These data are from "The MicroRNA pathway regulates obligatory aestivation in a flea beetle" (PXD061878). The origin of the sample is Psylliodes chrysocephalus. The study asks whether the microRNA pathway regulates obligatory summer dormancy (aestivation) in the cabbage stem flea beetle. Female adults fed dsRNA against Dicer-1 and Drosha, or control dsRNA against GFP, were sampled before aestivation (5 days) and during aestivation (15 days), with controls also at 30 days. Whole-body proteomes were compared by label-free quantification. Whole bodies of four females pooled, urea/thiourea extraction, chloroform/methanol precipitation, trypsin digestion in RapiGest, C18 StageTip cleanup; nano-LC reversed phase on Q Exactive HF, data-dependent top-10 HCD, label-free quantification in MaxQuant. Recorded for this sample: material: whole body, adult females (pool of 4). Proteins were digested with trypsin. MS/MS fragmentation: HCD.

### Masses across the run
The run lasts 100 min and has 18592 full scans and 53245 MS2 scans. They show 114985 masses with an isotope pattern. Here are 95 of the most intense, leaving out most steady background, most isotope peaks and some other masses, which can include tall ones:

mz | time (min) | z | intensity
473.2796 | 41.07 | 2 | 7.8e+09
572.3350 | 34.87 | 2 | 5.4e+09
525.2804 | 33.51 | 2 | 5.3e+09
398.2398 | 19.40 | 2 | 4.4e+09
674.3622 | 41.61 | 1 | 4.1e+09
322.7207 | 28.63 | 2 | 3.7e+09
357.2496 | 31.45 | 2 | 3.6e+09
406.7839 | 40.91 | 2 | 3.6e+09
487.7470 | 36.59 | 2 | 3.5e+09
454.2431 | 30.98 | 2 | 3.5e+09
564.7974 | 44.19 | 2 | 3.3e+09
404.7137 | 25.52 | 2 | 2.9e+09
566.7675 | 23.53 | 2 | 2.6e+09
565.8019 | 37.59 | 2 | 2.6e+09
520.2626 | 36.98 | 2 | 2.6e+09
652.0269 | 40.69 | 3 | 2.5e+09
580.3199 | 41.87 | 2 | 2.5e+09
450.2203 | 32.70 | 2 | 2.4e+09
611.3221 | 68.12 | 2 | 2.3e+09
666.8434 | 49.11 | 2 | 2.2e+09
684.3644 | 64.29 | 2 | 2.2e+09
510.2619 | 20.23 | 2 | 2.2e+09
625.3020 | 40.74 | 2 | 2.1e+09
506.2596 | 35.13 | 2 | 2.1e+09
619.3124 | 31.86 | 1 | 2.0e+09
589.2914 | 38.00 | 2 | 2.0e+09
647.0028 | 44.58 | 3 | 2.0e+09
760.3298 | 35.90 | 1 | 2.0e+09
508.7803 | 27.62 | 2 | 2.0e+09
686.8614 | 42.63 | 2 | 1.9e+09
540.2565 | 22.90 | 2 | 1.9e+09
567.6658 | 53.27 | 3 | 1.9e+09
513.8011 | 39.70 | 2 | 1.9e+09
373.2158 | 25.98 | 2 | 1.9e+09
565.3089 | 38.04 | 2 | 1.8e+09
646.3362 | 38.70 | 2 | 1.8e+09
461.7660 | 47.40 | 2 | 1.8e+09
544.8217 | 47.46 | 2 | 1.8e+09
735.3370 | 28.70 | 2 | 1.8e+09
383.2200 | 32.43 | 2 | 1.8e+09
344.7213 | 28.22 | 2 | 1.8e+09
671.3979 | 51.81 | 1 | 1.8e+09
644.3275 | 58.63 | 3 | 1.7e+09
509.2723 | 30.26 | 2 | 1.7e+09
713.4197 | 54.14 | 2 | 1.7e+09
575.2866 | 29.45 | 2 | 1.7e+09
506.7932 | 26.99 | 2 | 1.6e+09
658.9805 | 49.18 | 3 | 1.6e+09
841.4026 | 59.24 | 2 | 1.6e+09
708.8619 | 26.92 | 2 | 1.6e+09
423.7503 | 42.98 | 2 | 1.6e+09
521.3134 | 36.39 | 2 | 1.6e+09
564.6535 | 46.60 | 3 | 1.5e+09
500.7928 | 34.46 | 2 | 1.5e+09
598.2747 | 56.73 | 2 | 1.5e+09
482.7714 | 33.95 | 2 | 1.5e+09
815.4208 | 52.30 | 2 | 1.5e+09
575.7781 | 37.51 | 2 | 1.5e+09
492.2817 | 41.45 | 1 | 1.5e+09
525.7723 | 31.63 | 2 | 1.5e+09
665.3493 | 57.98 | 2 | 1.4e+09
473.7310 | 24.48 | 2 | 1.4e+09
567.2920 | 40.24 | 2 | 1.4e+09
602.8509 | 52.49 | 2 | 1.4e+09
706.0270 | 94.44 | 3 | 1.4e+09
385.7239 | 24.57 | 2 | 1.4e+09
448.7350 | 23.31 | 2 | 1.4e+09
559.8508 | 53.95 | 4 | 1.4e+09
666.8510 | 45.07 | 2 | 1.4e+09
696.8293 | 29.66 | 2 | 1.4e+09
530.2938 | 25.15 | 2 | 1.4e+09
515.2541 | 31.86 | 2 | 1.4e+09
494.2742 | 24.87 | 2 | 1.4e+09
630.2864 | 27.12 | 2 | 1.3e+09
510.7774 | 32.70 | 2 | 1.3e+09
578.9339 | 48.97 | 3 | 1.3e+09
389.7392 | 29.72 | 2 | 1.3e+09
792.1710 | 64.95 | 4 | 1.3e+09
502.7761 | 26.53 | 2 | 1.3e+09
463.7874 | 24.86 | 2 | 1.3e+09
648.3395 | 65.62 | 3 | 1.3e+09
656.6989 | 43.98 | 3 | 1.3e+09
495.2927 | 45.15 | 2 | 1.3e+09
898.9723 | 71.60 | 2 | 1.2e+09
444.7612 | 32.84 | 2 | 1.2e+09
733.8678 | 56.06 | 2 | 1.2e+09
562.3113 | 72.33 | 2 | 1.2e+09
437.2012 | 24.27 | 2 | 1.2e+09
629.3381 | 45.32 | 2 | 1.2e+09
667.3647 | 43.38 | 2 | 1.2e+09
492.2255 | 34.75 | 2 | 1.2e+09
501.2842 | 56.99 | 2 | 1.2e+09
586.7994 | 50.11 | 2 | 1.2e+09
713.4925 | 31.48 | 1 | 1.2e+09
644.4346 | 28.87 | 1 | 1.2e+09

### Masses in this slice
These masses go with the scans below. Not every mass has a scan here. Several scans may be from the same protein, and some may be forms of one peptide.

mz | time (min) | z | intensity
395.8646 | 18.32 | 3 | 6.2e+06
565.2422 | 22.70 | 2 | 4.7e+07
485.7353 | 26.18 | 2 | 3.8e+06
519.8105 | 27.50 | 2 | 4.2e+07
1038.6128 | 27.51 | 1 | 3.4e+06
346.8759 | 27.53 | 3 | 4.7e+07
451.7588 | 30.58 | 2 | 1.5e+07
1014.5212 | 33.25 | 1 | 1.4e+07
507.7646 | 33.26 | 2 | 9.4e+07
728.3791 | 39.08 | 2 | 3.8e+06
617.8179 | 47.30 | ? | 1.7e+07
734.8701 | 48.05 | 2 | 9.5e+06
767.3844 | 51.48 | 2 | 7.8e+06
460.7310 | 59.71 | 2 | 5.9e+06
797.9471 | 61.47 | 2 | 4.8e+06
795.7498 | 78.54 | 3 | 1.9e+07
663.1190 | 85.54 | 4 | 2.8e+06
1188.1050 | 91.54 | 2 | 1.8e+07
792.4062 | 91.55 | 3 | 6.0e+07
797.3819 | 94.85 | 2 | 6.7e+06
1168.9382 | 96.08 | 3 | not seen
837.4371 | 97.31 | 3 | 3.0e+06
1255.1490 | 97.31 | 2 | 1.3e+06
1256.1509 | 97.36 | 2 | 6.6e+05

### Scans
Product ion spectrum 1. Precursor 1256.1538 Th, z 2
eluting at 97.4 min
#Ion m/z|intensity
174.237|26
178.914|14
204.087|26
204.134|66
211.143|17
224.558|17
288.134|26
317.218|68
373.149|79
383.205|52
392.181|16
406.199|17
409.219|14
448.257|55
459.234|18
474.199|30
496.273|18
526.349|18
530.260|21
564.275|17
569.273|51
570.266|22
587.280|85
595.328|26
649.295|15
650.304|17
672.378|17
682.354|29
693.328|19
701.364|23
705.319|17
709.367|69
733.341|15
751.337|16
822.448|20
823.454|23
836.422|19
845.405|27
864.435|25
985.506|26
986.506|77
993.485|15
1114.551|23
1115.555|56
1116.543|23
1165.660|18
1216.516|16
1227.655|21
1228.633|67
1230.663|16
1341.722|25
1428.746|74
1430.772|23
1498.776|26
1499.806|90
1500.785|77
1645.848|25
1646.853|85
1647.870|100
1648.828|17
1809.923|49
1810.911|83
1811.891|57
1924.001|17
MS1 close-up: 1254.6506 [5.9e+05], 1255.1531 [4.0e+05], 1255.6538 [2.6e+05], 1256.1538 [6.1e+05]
What each peak is:
204.134 → y2
317.218 → y3
448.257 → y4
595.328 → y5
709.367 → y6
822.448 → y7
985.506 → y8
1114.551 → y9
1227.655 → y10
1498.776 → y13
1645.848 → y14
587.280 → b5
383.205 → b3-H2O
569.273 → b5-H2O
682.354 → b6-H2O
845.405 → b7-H2O
373.149 → internal WAD
392.181 → internal DLY
406.199 → internal LEY
474.199 → internal TWAD
823.454 → y7 iso1
986.506 → y8 iso1
1115.555 → y9 iso1
1646.853 → y14 iso1
1647.870 → y14 iso2
Putative peptide: LTWADLYFASLLEYLNFMLGK as its M+3 isotope
Chance of being right: 95%

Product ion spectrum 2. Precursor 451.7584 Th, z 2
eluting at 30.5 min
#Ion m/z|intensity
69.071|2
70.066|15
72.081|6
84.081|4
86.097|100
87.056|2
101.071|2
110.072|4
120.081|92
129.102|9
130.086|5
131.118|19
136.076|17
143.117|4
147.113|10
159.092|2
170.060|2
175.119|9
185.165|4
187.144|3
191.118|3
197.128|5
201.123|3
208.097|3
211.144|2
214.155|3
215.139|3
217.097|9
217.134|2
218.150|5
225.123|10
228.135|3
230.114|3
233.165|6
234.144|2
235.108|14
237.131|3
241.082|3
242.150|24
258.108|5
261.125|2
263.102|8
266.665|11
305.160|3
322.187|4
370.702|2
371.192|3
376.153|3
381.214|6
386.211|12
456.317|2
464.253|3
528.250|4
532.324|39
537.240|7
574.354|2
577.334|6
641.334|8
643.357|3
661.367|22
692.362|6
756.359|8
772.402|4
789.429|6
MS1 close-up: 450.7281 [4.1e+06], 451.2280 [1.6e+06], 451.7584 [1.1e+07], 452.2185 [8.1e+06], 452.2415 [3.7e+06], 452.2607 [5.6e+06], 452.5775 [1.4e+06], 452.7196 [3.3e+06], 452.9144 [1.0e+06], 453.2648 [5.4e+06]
What each peak is:
175.119 → y1
322.187 → y2
532.324 → y4
266.665 → y4²⁺
661.367 → y5
789.429 → y6
242.150 → b2
371.192 → b3
305.160 → y2-NH3
643.357 → y5-H2O
772.402 → y6-NH3
386.211 → y6-H2O²⁺
225.123 → b2-NH3
214.155 → a2
211.144 → internal PL
230.114 → internal QE-CO
258.108 → internal QE
70.066 → P immonium
86.097 → L/I immonium
101.071 → Q immonium
120.081 → F immonium
Putative peptide: IQEPLFR
Chance of being right: 95%

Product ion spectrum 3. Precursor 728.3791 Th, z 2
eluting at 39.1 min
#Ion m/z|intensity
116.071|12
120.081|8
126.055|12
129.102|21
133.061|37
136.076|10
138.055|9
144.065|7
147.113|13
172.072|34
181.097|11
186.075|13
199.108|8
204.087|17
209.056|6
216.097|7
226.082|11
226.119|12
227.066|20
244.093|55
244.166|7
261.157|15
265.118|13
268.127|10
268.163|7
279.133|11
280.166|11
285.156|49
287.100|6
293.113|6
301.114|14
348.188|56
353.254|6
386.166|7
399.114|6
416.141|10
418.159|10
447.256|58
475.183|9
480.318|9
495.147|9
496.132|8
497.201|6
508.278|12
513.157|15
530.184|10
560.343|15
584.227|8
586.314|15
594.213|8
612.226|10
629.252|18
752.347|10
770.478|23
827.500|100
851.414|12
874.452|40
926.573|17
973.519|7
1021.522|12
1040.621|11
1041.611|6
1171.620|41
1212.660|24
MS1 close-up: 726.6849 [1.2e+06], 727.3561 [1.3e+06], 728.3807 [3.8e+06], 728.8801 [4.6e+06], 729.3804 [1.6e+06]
What each peak is:
147.113 → y1
261.157 → y2
348.188 → y3
447.256 → y4
560.343 → y5
770.478 → y7
827.500 → y8
926.573 → y9
1212.660 → y12
244.093 → b2
301.114 → b3
416.141 → b4
530.184 → b5
629.252 → b6
129.102 → y1-H2O
226.082 → b2-H2O
227.066 → b2-NH3
399.114 → b4-NH3
513.157 → b5-NH3
612.226 → b6-NH3
216.097 → a2
268.163 → internal GPL
287.100 → internal GDN
386.166 → internal GDNV
Putative peptide: DQGDNVGPLIVSNK
Chance of being right: 99%

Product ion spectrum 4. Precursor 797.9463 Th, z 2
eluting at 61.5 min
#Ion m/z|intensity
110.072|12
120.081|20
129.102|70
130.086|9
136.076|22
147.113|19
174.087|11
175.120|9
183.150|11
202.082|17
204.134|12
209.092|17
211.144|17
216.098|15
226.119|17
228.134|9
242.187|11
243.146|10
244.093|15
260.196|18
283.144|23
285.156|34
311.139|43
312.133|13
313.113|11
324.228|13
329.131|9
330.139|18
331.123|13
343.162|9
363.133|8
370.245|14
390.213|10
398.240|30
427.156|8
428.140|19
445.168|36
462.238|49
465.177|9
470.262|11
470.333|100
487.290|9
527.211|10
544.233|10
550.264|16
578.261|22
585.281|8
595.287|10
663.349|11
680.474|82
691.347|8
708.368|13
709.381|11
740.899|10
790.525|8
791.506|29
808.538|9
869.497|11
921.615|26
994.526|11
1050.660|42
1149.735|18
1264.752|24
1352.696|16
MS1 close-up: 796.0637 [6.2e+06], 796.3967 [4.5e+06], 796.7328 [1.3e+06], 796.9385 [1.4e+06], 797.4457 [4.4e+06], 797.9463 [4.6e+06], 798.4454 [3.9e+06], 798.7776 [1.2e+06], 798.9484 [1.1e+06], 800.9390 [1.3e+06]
What each peak is:
147.113 → y1
260.196 → y2
470.333 → y4
680.474 → y6
808.538 → y7
921.615 → y8
1050.660 → y9
1149.735 → y10
1264.752 → y11
202.082 → b2
330.139 → b3
445.168 → b4
544.233 → b5
129.102 → y1-H2O
130.086 → y1-NH3
242.187 → y2-H2O
791.506 → y7-NH3
312.133 → b3-H2O
313.113 → b3-NH3
427.156 → b4-H2O
428.140 → b4-NH3
527.211 → b5-NH3
174.087 → a2
183.150 → internal PL-CO
211.144 → internal PL
216.098 → internal SQ
226.119 → internal QP
244.093 → internal QD
324.228 → internal LPL
331.123 → internal SQD
343.162 → internal QDV
470.262 → internal VELQ
Putative peptide: NSQDVELQPLPLLK as its M+1 isotope
Chance of being right: 99%

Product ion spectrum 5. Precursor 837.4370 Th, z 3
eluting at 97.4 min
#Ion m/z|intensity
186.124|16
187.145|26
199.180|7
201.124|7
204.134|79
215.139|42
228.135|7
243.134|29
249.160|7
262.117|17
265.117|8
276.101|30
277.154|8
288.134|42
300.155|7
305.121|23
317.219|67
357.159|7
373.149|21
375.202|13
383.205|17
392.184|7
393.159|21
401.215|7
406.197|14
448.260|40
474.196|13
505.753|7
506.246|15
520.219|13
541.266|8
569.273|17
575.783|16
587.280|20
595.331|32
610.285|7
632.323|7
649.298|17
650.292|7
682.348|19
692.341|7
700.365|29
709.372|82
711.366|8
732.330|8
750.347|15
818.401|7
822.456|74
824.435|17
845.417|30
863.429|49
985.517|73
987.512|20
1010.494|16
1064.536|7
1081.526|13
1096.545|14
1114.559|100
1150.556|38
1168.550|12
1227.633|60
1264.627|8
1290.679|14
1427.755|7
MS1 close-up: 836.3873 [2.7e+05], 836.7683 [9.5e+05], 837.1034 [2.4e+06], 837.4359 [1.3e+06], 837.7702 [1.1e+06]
What each peak is:
204.134 → y2
317.219 → y3
448.260 → y4
595.331 → y5
709.372 → y6
822.456 → y7
985.517 → y8
1114.559 → y9
1227.633 → y10
1427.755 → y12
215.139 → b2
401.215 → b3
587.280 → b5
700.365 → b6
863.429 → b7
1010.494 → b8
1081.526 → b9
1168.550 → b10
186.124 → y2-H2O
692.341 → y6-NH3
1096.545 → y9-H2O
383.205 → b3-H2O
569.273 → b5-H2O
682.348 → b6-H2O
845.417 → b7-H2O
1150.556 → b10-H2O
187.145 → a2
201.124 → internal SL
228.135 → internal LN
243.134 → internal LE
249.160 → internal LY-CO
262.117 → internal NF
277.154 → internal LY
288.134 → internal TW
300.155 → internal ADL
373.149 → internal WAD
375.202 → internal LNF
392.184 → internal DLY
393.159 → internal NFM
406.197 → internal LEY
474.196 → internal TWAD
506.246 → internal LNFM
Putative peptide: LTWADLYFASLLEYLNFMLGK as its M+2 isotope
Chance of being right: 99%

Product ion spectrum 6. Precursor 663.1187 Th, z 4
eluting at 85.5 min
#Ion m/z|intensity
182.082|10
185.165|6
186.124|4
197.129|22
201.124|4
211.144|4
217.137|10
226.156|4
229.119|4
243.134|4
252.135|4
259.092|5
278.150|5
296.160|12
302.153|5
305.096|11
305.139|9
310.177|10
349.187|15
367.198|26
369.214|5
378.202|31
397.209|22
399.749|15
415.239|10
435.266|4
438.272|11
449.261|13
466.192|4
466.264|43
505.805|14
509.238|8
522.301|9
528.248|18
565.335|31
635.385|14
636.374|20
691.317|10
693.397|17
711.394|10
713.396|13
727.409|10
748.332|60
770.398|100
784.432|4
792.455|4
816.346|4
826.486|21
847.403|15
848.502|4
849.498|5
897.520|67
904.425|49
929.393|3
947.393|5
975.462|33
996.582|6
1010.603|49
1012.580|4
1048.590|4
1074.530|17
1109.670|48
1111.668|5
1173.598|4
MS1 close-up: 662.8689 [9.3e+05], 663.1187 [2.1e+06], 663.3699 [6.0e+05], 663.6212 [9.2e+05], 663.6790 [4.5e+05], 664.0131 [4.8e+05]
What each peak is:
310.177 → y2
397.209 → y3
528.248 → y4
691.317 → y5
748.332 → y6
847.403 → y7
904.425 → y8
975.462 → y9
1074.530 → y10
1173.598 → y11
770.398 → y15²⁺
713.396 → b6
826.486 → b7
897.520 → b8
449.261 → b8²⁺
1010.603 → b9
505.805 → b9²⁺
1109.670 → b10
197.129 → internal VP
278.150 → internal PPT-H2O
296.160 → internal PPT
367.198 → internal PPTA
369.214 → internal PTAV
466.264 → internal PPTAV
565.335 → internal PPTAVV
Putative peptide: LGIKDWLALVPPTAVVAGVGYMSYK as its M+1 isotope
Chance of being right: 99%

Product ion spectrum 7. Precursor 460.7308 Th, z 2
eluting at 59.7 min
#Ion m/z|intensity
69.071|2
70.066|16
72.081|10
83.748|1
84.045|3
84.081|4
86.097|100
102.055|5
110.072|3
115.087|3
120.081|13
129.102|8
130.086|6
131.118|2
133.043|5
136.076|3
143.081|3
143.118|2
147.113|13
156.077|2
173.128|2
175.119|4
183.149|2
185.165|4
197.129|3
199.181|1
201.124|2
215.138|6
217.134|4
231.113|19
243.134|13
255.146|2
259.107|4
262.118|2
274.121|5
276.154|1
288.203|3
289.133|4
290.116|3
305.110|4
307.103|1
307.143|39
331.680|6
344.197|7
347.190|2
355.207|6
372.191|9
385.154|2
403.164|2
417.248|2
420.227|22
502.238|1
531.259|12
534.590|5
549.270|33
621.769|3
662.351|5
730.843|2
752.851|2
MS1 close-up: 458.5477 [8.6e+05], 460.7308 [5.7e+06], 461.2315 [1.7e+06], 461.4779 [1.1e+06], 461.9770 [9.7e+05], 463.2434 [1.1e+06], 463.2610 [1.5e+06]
What each peak is: no ion series assigned
Putative peptide: unidentified

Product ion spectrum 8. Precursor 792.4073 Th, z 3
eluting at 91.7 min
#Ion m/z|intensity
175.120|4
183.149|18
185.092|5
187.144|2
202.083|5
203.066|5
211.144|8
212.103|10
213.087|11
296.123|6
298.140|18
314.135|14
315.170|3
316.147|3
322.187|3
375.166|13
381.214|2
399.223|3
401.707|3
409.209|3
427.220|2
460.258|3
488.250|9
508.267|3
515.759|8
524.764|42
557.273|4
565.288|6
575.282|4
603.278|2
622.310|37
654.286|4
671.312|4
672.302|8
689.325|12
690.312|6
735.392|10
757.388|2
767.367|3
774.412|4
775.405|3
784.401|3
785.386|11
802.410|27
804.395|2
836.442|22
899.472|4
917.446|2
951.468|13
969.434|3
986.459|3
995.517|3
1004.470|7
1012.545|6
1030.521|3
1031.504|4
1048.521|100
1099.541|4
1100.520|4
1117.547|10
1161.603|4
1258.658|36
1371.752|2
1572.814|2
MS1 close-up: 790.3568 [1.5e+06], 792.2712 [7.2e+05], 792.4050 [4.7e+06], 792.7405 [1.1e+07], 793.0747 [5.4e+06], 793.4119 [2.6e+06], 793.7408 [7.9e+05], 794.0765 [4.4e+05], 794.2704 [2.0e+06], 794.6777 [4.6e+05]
What each peak is:
175.120 → y1
322.187 → y2
508.267 → y3
565.288 → y4
622.310 → y5
735.392 → y6
836.442 → y7
951.468 → y8
1048.521 → y9
524.764 → y9²⁺
1161.603 → y10
1258.658 → y11
1371.752 → y12
1572.814 → y14
203.066 → b2
316.147 → b3
690.312 → b6
1004.470 → b9
1117.547 → b10
1031.504 → y9-NH3
515.759 → y9-H2O²⁺
298.140 → b3-H2O
672.302 → b6-H2O
785.386 → b7-H2O
986.459 → b9-H2O
1099.541 → b10-H2O
1100.520 → b10-NH3
183.149 → internal IP-CO
185.092 → internal PD-CO
202.083 → internal SN
211.144 → internal IP
212.103 → internal PN
213.087 → internal PD
296.123 → internal PDT-H2O
314.135 → internal PDT
375.166 → internal PNY
427.220 → internal IPDT
488.250 → internal IPNY
575.282 → internal PNYLS
689.325 → internal PNYLSN
Putative peptide: DSIPNYLSNLPIPDTIGGWFR
Chance of being right: 99%

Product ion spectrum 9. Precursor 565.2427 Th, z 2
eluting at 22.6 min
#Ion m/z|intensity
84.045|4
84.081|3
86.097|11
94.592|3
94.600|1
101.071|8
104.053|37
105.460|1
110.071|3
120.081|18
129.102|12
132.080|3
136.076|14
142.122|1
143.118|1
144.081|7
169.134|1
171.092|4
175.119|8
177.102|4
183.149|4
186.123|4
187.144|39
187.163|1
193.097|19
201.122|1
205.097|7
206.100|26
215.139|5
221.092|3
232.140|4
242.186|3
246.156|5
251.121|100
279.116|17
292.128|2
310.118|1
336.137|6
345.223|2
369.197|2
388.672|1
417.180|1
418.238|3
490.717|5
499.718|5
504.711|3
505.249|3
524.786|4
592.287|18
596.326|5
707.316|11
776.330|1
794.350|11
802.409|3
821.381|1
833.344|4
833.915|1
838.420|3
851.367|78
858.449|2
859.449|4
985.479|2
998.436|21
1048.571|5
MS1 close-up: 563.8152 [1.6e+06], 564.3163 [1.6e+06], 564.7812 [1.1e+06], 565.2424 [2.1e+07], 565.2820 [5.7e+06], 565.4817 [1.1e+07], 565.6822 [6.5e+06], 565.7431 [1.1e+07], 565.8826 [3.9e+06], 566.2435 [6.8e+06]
What each peak is:
175.119 → y1
246.156 → y2
345.223 → y3
505.249 → y4
592.287 → y5
707.316 → y6
794.350 → y7
851.367 → y8
998.436 → y9
499.718 → y9²⁺
279.116 → b2
336.137 → b3
776.330 → y7-H2O
388.672 → y7-H2O²⁺
417.180 → y8-H2O²⁺
490.717 → y9-H2O²⁺
251.121 → a2
177.102 → internal FG-CO
205.097 → internal FG
292.128 → internal FGS
104.053 → M immonium
120.081 → F immonium
Putative peptide: MFGSDSC[+57.0215]VAR
Chance of being right: 99%

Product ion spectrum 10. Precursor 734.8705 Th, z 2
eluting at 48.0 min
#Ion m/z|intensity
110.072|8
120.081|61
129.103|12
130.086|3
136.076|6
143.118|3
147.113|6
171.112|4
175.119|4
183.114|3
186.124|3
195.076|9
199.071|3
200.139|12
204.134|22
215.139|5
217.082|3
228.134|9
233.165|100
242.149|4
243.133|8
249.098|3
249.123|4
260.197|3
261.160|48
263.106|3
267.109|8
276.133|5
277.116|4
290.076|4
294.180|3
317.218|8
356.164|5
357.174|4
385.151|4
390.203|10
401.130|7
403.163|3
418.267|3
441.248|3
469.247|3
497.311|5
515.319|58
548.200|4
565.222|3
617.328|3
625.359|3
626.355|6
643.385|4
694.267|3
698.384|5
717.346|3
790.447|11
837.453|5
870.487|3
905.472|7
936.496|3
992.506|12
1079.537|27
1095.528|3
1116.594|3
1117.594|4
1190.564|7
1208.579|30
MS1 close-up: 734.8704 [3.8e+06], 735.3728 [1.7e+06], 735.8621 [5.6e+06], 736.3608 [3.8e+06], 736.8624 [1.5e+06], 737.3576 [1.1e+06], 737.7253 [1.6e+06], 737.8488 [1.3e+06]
What each peak is:
147.113 → y1
204.134 → y2
317.218 → y3
418.267 → y4
515.319 → y5
790.447 → y7
905.472 → y8
992.506 → y9
1079.537 → y10
1208.579 → y11
261.160 → b2
390.203 → b3
129.103 → y1-H2O
130.086 → y1-NH3
186.124 → y2-H2O
497.311 → y5-H2O
626.355 → y6-NH3
1190.564 → y11-H2O
233.165 → a2
143.118 → internal IG-CO
171.112 → internal IG
199.071 → internal ES-H2O
215.139 → internal TI
217.082 → internal ES
243.133 → internal LE
276.133 → internal FQ
120.081 → F immonium
Putative peptide: FLESSDFQPTIGK
Chance of being right: 99%

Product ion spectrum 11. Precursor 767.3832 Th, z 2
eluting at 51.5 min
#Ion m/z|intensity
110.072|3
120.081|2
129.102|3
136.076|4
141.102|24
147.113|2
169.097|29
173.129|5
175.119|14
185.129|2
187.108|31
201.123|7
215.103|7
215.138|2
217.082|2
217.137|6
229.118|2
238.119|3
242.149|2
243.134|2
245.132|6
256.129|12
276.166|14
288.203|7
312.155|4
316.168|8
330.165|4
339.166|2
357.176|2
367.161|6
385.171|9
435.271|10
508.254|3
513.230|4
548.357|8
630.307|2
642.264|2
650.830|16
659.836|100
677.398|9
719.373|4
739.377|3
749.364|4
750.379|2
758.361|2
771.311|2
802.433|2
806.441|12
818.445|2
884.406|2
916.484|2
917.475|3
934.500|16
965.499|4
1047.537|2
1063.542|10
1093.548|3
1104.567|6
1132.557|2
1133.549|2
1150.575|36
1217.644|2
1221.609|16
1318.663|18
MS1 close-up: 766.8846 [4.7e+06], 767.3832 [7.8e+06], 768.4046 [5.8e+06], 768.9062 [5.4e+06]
What each peak is:
175.119 → y1
288.203 → y2
435.271 → y3
548.357 → y4
677.398 → y5
806.441 → y6
934.500 → y7
1063.542 → y8
1150.575 → y9
1221.609 → y10
1318.663 → y11
659.836 → y11²⁺
215.103 → b2
312.155 → b3
916.484 → y7-H2O
917.475 → y7-NH3
1132.557 → y9-H2O
1133.549 → y9-NH3
650.830 → y11-H2O²⁺
187.108 → a2
141.102 → internal PA-CO
169.097 → internal PA
215.138 → internal EL-CO
217.082 → internal SE
238.119 → internal PAS-H2O
243.134 → internal EL
256.129 → internal PAS
385.171 → internal PASE
513.230 → internal PASEQ
120.081 → F immonium
Putative peptide: DVPASEQEELFIR as its M+1 isotope
Chance of being right: 99%

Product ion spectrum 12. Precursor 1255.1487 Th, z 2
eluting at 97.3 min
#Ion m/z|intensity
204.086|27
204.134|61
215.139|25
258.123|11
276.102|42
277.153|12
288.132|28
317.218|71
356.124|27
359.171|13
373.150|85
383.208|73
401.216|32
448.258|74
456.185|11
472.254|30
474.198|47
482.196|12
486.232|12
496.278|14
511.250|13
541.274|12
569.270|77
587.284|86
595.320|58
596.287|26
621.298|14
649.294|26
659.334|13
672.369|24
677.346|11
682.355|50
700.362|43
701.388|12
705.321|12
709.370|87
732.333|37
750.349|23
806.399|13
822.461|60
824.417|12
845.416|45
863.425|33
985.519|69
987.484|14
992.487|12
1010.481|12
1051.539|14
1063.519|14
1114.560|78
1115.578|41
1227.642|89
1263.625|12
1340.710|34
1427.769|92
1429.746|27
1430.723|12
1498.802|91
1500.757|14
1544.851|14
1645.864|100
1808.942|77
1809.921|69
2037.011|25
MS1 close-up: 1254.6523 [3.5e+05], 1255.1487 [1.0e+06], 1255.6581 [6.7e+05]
What each peak is:
204.134 → y2
317.218 → y3
448.258 → y4
595.320 → y5
709.370 → y6
822.461 → y7
985.519 → y8
1114.560 → y9
1227.642 → y10
1340.710 → y11
1427.769 → y12
1498.802 → y13
1645.864 → y14
1808.942 → y15
2037.011 → y17
215.139 → b2
401.216 → b3
472.254 → b4
587.284 → b5
700.362 → b6
863.425 → b7
1010.481 → b8
383.208 → b3-H2O
569.270 → b5-H2O
682.355 → b6-H2O
845.416 → b7-H2O
992.487 → b8-H2O
1063.519 → b9-H2O
1263.625 → b11-H2O
672.369 → a6
258.123 → internal WA
277.153 → internal LY
288.132 → internal TW
359.171 → internal TWA
373.150 → internal WAD
474.198 → internal TWAD
486.232 → internal WADL
Putative peptide: LTWADLYFASLLEYLNFMLGK as its M+1 isotope
Chance of being right: 99%

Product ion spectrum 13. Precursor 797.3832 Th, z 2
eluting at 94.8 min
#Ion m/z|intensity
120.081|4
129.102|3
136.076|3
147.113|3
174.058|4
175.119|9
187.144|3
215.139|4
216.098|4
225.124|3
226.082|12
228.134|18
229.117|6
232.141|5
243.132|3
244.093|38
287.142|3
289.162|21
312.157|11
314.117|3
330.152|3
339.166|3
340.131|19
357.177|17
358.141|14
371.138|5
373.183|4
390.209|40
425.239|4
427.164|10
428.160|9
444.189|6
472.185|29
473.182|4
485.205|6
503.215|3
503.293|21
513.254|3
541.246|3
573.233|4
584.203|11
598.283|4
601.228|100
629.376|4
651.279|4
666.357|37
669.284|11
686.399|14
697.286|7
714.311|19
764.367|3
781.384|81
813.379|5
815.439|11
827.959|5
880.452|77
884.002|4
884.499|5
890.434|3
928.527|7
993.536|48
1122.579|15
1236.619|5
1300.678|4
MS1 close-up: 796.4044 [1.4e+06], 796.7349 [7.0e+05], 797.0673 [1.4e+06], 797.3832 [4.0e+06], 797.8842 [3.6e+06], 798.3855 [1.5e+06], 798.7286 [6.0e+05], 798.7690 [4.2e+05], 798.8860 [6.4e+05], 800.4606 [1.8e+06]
What each peak is:
175.119 → y1
232.141 → y2
289.162 → y3
390.209 → y4
503.293 → y5
666.357 → y6
781.384 → y7
880.452 → y8
993.536 → y9
1122.579 → y10
1236.619 → y11
358.141 → b3
472.185 → b4
601.228 → b5
714.311 → b6
813.379 → b7
373.183 → y4-NH3
340.131 → b3-H2O
584.203 → b5-NH3
697.286 → b6-NH3
330.152 → a3
444.189 → a4
573.233 → a5
187.144 → internal TL-CO
215.139 → internal TL
216.098 → internal TGG
225.124 → internal EL-H2O
226.082 → internal NE-H2O
228.134 → internal LN
243.132 → internal EL
244.093 → internal NE
339.166 → internal LNE-H2O
357.177 → internal LNE
136.076 → Y immonium
Putative peptide: C[+39.9949]TLNELVDYITGGR
Chance of being right: 70%
Next best: another sequence or form (30%)

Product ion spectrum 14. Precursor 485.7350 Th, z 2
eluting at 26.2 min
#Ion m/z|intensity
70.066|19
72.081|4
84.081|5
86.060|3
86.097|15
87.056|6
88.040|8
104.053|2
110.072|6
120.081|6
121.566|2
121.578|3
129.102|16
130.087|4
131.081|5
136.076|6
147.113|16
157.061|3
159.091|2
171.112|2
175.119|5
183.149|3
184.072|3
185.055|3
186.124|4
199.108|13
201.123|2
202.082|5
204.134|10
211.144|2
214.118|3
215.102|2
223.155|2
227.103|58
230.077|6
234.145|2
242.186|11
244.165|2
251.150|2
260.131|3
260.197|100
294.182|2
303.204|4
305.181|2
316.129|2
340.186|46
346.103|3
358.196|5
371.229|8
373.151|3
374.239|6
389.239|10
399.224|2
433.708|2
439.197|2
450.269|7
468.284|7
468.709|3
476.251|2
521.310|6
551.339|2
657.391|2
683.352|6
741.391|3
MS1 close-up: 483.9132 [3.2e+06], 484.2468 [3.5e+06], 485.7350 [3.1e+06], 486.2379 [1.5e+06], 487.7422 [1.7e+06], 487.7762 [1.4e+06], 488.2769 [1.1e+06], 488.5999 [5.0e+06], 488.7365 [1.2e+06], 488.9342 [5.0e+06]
What each peak is:
147.113 → y1
204.134 → y2
303.204 → y3
374.239 → y4
521.310 → y5
741.391 → y7
230.077 → b2
129.102 → y1-H2O
130.087 → y1-NH3
186.124 → y2-H2O
87.056 → a1
202.082 → a2
72.081 → V immonium
84.081 → K-NH3 immonium
120.081 → F immonium
136.076 → Y immonium
Putative peptide: NN[+0.9840]GYFAVGK
Chance of being right: 80%
Next best: N[+0.9840]NGYFAVGK (10%)
The doubt is over which residue is modified.

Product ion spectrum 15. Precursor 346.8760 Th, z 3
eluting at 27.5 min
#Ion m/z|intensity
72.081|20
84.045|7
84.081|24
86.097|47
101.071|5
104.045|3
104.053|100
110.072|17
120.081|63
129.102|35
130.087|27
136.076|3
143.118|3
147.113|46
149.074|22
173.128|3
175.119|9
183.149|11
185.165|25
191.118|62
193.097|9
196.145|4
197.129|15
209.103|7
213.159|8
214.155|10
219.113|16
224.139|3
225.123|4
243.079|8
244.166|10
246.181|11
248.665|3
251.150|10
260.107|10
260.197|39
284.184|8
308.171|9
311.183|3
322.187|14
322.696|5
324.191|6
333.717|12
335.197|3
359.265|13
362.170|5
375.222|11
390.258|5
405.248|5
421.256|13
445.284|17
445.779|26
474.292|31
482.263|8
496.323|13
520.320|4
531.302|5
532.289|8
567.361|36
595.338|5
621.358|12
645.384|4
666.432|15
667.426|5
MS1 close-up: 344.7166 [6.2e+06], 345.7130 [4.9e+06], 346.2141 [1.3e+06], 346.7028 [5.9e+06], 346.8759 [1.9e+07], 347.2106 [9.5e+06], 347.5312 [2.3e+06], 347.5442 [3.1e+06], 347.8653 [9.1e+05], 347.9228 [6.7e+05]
What each peak is:
147.113 → y1
246.181 → y2
359.265 → y3
496.323 → y4
248.665 → y4²⁺
567.361 → y5
284.184 → y5²⁺
666.432 → y6
333.717 → y6²⁺
390.258 → y7²⁺
260.107 → b2
129.102 → y1-H2O
130.087 → y1-NH3
445.779 → y8-NH3²⁺
243.079 → b2-NH3
185.165 → internal LV-CO
209.103 → internal AH
213.159 → internal LV
251.150 → internal HL
308.171 → internal VAH
322.187 → internal AHL
421.256 → internal LVAH
72.081 → V immonium
84.045 → Q-NH3 immonium
84.081 → K-NH3 immonium
86.097 → L/I immonium
101.071 → Q immonium
104.053 → M immonium
110.072 → H immonium
Putative peptide: MQLVAHLVK
Chance of being right: 99%

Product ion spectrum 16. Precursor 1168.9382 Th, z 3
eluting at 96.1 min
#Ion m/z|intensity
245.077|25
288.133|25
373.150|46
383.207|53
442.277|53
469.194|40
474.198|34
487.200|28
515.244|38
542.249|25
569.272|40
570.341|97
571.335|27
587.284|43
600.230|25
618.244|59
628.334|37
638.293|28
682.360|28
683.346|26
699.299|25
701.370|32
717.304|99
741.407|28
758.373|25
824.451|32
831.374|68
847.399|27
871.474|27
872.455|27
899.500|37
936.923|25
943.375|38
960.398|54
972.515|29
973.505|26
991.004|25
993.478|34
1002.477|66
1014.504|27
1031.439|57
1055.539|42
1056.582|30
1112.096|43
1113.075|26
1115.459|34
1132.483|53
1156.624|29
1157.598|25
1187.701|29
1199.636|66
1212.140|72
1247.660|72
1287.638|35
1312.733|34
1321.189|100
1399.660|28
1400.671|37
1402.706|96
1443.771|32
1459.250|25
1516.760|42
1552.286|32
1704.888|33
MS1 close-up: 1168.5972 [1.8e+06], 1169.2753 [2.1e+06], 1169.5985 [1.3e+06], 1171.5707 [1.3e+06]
What each peak is:
442.277 → y4
570.341 → y6
899.500 → y9
1014.504 → y10
1199.636 → y12
1312.733 → y13
1443.771 → y14
1704.888 → y16
991.004 → y18²⁺
1055.539 → y19²⁺
1112.096 → y20²⁺
1212.140 → y22²⁺
1247.660 → y23²⁺
1321.189 → y24²⁺
1402.706 → y25²⁺
1459.250 → y26²⁺
1516.760 → y27²⁺
1552.286 → y28²⁺
587.284 → b5
383.207 → b3-H2O
569.272 → b5-H2O
682.360 → b6-H2O
288.133 → internal TW
373.150 → internal WAD
474.198 → internal TWAD
Putative peptide: LTWADLYFASLLEYLNFMLGKDLTDGAPGLR as its M+1 isotope
Chance of being right: 99%

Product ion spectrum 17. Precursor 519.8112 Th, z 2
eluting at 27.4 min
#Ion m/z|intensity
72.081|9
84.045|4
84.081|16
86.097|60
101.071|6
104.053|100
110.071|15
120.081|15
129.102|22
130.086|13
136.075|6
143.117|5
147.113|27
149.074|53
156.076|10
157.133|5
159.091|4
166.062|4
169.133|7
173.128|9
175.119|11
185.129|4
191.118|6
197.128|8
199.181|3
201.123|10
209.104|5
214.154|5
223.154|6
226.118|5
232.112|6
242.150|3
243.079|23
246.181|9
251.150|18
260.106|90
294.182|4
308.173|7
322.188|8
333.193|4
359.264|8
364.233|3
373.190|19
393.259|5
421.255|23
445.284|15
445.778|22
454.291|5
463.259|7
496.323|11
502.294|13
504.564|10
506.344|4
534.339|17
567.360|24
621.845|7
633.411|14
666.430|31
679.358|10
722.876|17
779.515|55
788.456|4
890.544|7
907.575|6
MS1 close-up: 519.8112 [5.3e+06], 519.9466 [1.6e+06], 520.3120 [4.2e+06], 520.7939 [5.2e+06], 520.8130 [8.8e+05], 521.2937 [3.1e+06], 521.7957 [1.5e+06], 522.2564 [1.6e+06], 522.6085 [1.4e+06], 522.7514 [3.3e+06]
Same neutral mass as scan 15, in a different charge state and at about the same time. The peaks in common include that scan's b2, y1, y2, y3, y4, y5 and y6.
What each peak is:
147.113 → y1
246.181 → y2
359.264 → y3
496.323 → y4
567.360 → y5
666.430 → y6
779.515 → y7
907.575 → y8
454.291 → y8²⁺
260.106 → b2
373.190 → b3
129.102 → y1-H2O
130.086 → y1-NH3
890.544 → y8-NH3
445.778 → y8-NH3²⁺
243.079 → b2-NH3
232.112 → a2
209.104 → internal AH
214.154 → internal QL-CO
223.154 → internal HL-CO
242.150 → internal QL
251.150 → internal HL
308.173 → internal VAH
322.188 → internal AHL
421.255 → internal LVAH
72.081 → V immonium
84.045 → Q-NH3 immonium
84.081 → K-NH3 immonium
86.097 → L/I immonium
101.071 → Q immonium
104.053 → M immonium
110.071 → H immonium
Putative peptide: MQLVAHLVK
Chance of being right: 99%

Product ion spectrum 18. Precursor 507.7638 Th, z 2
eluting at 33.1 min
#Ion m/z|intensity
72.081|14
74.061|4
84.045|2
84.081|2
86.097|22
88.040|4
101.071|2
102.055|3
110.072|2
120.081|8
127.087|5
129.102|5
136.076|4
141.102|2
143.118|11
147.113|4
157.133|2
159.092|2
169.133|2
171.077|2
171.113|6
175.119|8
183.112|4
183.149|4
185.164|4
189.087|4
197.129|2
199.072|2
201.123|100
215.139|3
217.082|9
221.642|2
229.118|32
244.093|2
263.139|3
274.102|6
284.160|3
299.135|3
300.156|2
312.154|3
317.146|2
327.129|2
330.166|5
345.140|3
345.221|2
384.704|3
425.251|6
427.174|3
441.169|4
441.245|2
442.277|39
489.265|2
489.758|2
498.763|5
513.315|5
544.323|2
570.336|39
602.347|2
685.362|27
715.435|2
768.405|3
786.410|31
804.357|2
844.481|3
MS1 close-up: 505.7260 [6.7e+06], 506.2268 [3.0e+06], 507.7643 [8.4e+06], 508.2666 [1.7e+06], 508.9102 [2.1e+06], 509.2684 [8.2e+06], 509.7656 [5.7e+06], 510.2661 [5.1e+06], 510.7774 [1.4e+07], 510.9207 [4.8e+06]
What each peak is:
175.119 → y1
345.221 → y3
442.277 → y4
513.315 → y5
570.336 → y6
685.362 → y7
786.410 → y8
229.118 → b2
330.166 → b3
425.251 → y4-NH3
768.405 → y8-H2O
384.704 → y8-H2O²⁺
441.245 → y9-H2O²⁺
312.154 → b3-H2O
88.040 → a1
201.123 → a2
498.763 → precursor-H2O²⁺
143.118 → internal GL-CO
171.113 → internal GL
189.087 → internal TD-CO
197.129 → internal LT-H2O
199.072 → internal TD-H2O
215.139 → internal LT
217.082 → internal TD
244.093 → internal DGA
274.102 → internal TDG
345.140 → internal TDGA
74.061 → T immonium
86.097 → L/I immonium
Putative peptide: DLTDGAPGLR
Chance of being right: 99%

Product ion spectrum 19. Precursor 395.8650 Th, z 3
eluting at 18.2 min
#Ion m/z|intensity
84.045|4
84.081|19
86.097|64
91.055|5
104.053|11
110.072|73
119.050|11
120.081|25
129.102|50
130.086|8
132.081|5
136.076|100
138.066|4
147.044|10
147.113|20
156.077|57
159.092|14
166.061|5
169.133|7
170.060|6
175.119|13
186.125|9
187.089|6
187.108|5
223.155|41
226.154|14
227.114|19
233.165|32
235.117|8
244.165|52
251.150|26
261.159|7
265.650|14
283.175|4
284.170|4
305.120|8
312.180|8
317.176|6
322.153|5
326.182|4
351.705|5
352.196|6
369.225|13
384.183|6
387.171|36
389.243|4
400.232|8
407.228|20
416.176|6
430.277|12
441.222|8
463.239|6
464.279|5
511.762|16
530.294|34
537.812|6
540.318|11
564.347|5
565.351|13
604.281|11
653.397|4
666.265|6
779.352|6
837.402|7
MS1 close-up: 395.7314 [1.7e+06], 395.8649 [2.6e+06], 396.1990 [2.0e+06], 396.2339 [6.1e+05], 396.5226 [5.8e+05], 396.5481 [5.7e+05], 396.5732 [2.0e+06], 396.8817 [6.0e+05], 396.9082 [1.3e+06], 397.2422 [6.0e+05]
What each peak is:
147.113 → y1
244.165 → y2
407.228 → y3
837.402 → y7
511.762 → y9²⁺
666.265 → b6
779.352 → b7
129.102 → y1-H2O
130.086 → y1-NH3
226.154 → y2-H2O
416.176 → internal GKDD
84.081 → K-NH3 immonium
86.097 → L/I immonium
136.076 → Y immonium
Putative peptide: YGKDDSLYPK
Chance of being right: 99%

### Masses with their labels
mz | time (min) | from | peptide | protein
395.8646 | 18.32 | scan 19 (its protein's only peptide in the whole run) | YGKDDSLYPK | Uncharacterized protein (A0A9P0D744) (rests on one peptide)
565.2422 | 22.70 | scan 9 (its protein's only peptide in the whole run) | MFGSDSC[+57.0215]VAR | K Homology domain-containing protein (A0A9P0G6X1) (rests on one peptide)
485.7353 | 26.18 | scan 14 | NN[+0.9840]GYFAVGK (site uncertain) | glutathione transferase (A0A9P0G3H6)
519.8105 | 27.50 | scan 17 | MQLVAHLVK | CDGSH iron-sulfur domain-containing protein 2 homologue (A0A9P0CHN1)
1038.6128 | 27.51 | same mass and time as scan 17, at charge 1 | MQLVAHLVK | CDGSH iron-sulfur domain-containing protein 2 homologue (A0A9P0CHN1)
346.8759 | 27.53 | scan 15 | MQLVAHLVK | CDGSH iron-sulfur domain-containing protein 2 homologue (A0A9P0CHN1)
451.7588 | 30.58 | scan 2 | IQEPLFR | Serine/threonine protein phosphatase 2A regulatory subunit (A0A9P0D0I6)
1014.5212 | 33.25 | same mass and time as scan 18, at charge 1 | DLTDGAPGLR | glutathione transferase (A0A9P0G3H6)
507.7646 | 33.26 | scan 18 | DLTDGAPGLR | glutathione transferase (A0A9P0G3H6)
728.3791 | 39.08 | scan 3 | DQGDNVGPLIVSNK | CDGSH iron-sulfur domain-containing protein 2 homologue (A0A9P0CHN1)
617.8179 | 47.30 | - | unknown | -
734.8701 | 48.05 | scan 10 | FLESSDFQPTIGK | Serine/threonine protein phosphatase 2A regulatory subunit (A0A9P0D0I6)
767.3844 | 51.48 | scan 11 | DVPASEQEELFIR as its M+1 isotope | Serine/threonine protein phosphatase 2A regulatory subunit (A0A9P0D0I6)
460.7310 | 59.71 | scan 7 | unknown | -
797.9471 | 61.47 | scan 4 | NSQDVELQPLPLLK as its M+1 isotope | Serine/threonine protein phosphatase 2A regulatory subunit (A0A9P0D0I6)
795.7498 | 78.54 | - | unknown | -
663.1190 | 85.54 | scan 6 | LGIKDWLALVPPTAVVAGVGYMSYK as its M+1 isotope | CDGSH iron-sulfur domain-containing protein 2 homologue (A0A9P0CHN1)
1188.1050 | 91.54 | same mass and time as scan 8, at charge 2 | DSIPNYLSNLPIPDTIGGWFR | CDGSH iron-sulfur domain-containing protein 2 homologue (A0A9P0CHN1)
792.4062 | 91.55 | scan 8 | DSIPNYLSNLPIPDTIGGWFR | CDGSH iron-sulfur domain-containing protein 2 homologue (A0A9P0CHN1)
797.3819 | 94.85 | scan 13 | C[+39.9949]TLNELVDYITGGR (uncertain) | Serine/threonine protein phosphatase 2A regulatory subunit (A0A9P0D0I6), if the peptide is right
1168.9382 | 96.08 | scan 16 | LTWADLYFASLLEYLNFMLGKDLTDGAPGLR as its M+1 isotope | glutathione transferase (A0A9P0G3H6)
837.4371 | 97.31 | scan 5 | LTWADLYFASLLEYLNFMLGK as its M+2 isotope | glutathione transferase (A0A9P0G3H6)
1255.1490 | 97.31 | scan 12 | LTWADLYFASLLEYLNFMLGK as its M+1 isotope | glutathione transferase (A0A9P0G3H6)
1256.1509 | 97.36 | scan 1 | LTWADLYFASLLEYLNFMLGK as its M+3 isotope | glutathione transferase (A0A9P0G3H6)

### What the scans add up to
- Scans 1, 5, 12, 14, 16 and 18: 4 peptides of glutathione transferase (PSYICH_LOCUS1989, A0A9P0G3H6). These scans cover residues 144-183 of its 207 residues.
- Scans 2, 4, 10 and 11: 4 peptides of Serine/threonine protein phosphatase 2A regulatory subunit (PSYICH_LOCUS8199, A0A9P0D0I6). These scans cover residues 34-60, 156-168 and 335-341 of its 468 residues. Scan 13 may belong here too.
- Scans 3, 6, 8, 15 and 17: 4 peptides of CDGSH iron-sulfur domain-containing protein 2 homologue (PSYICH_LOCUS2289, A0A9P0CHN1). These scans cover residues 1-55 and 120-133 of its 134 residues.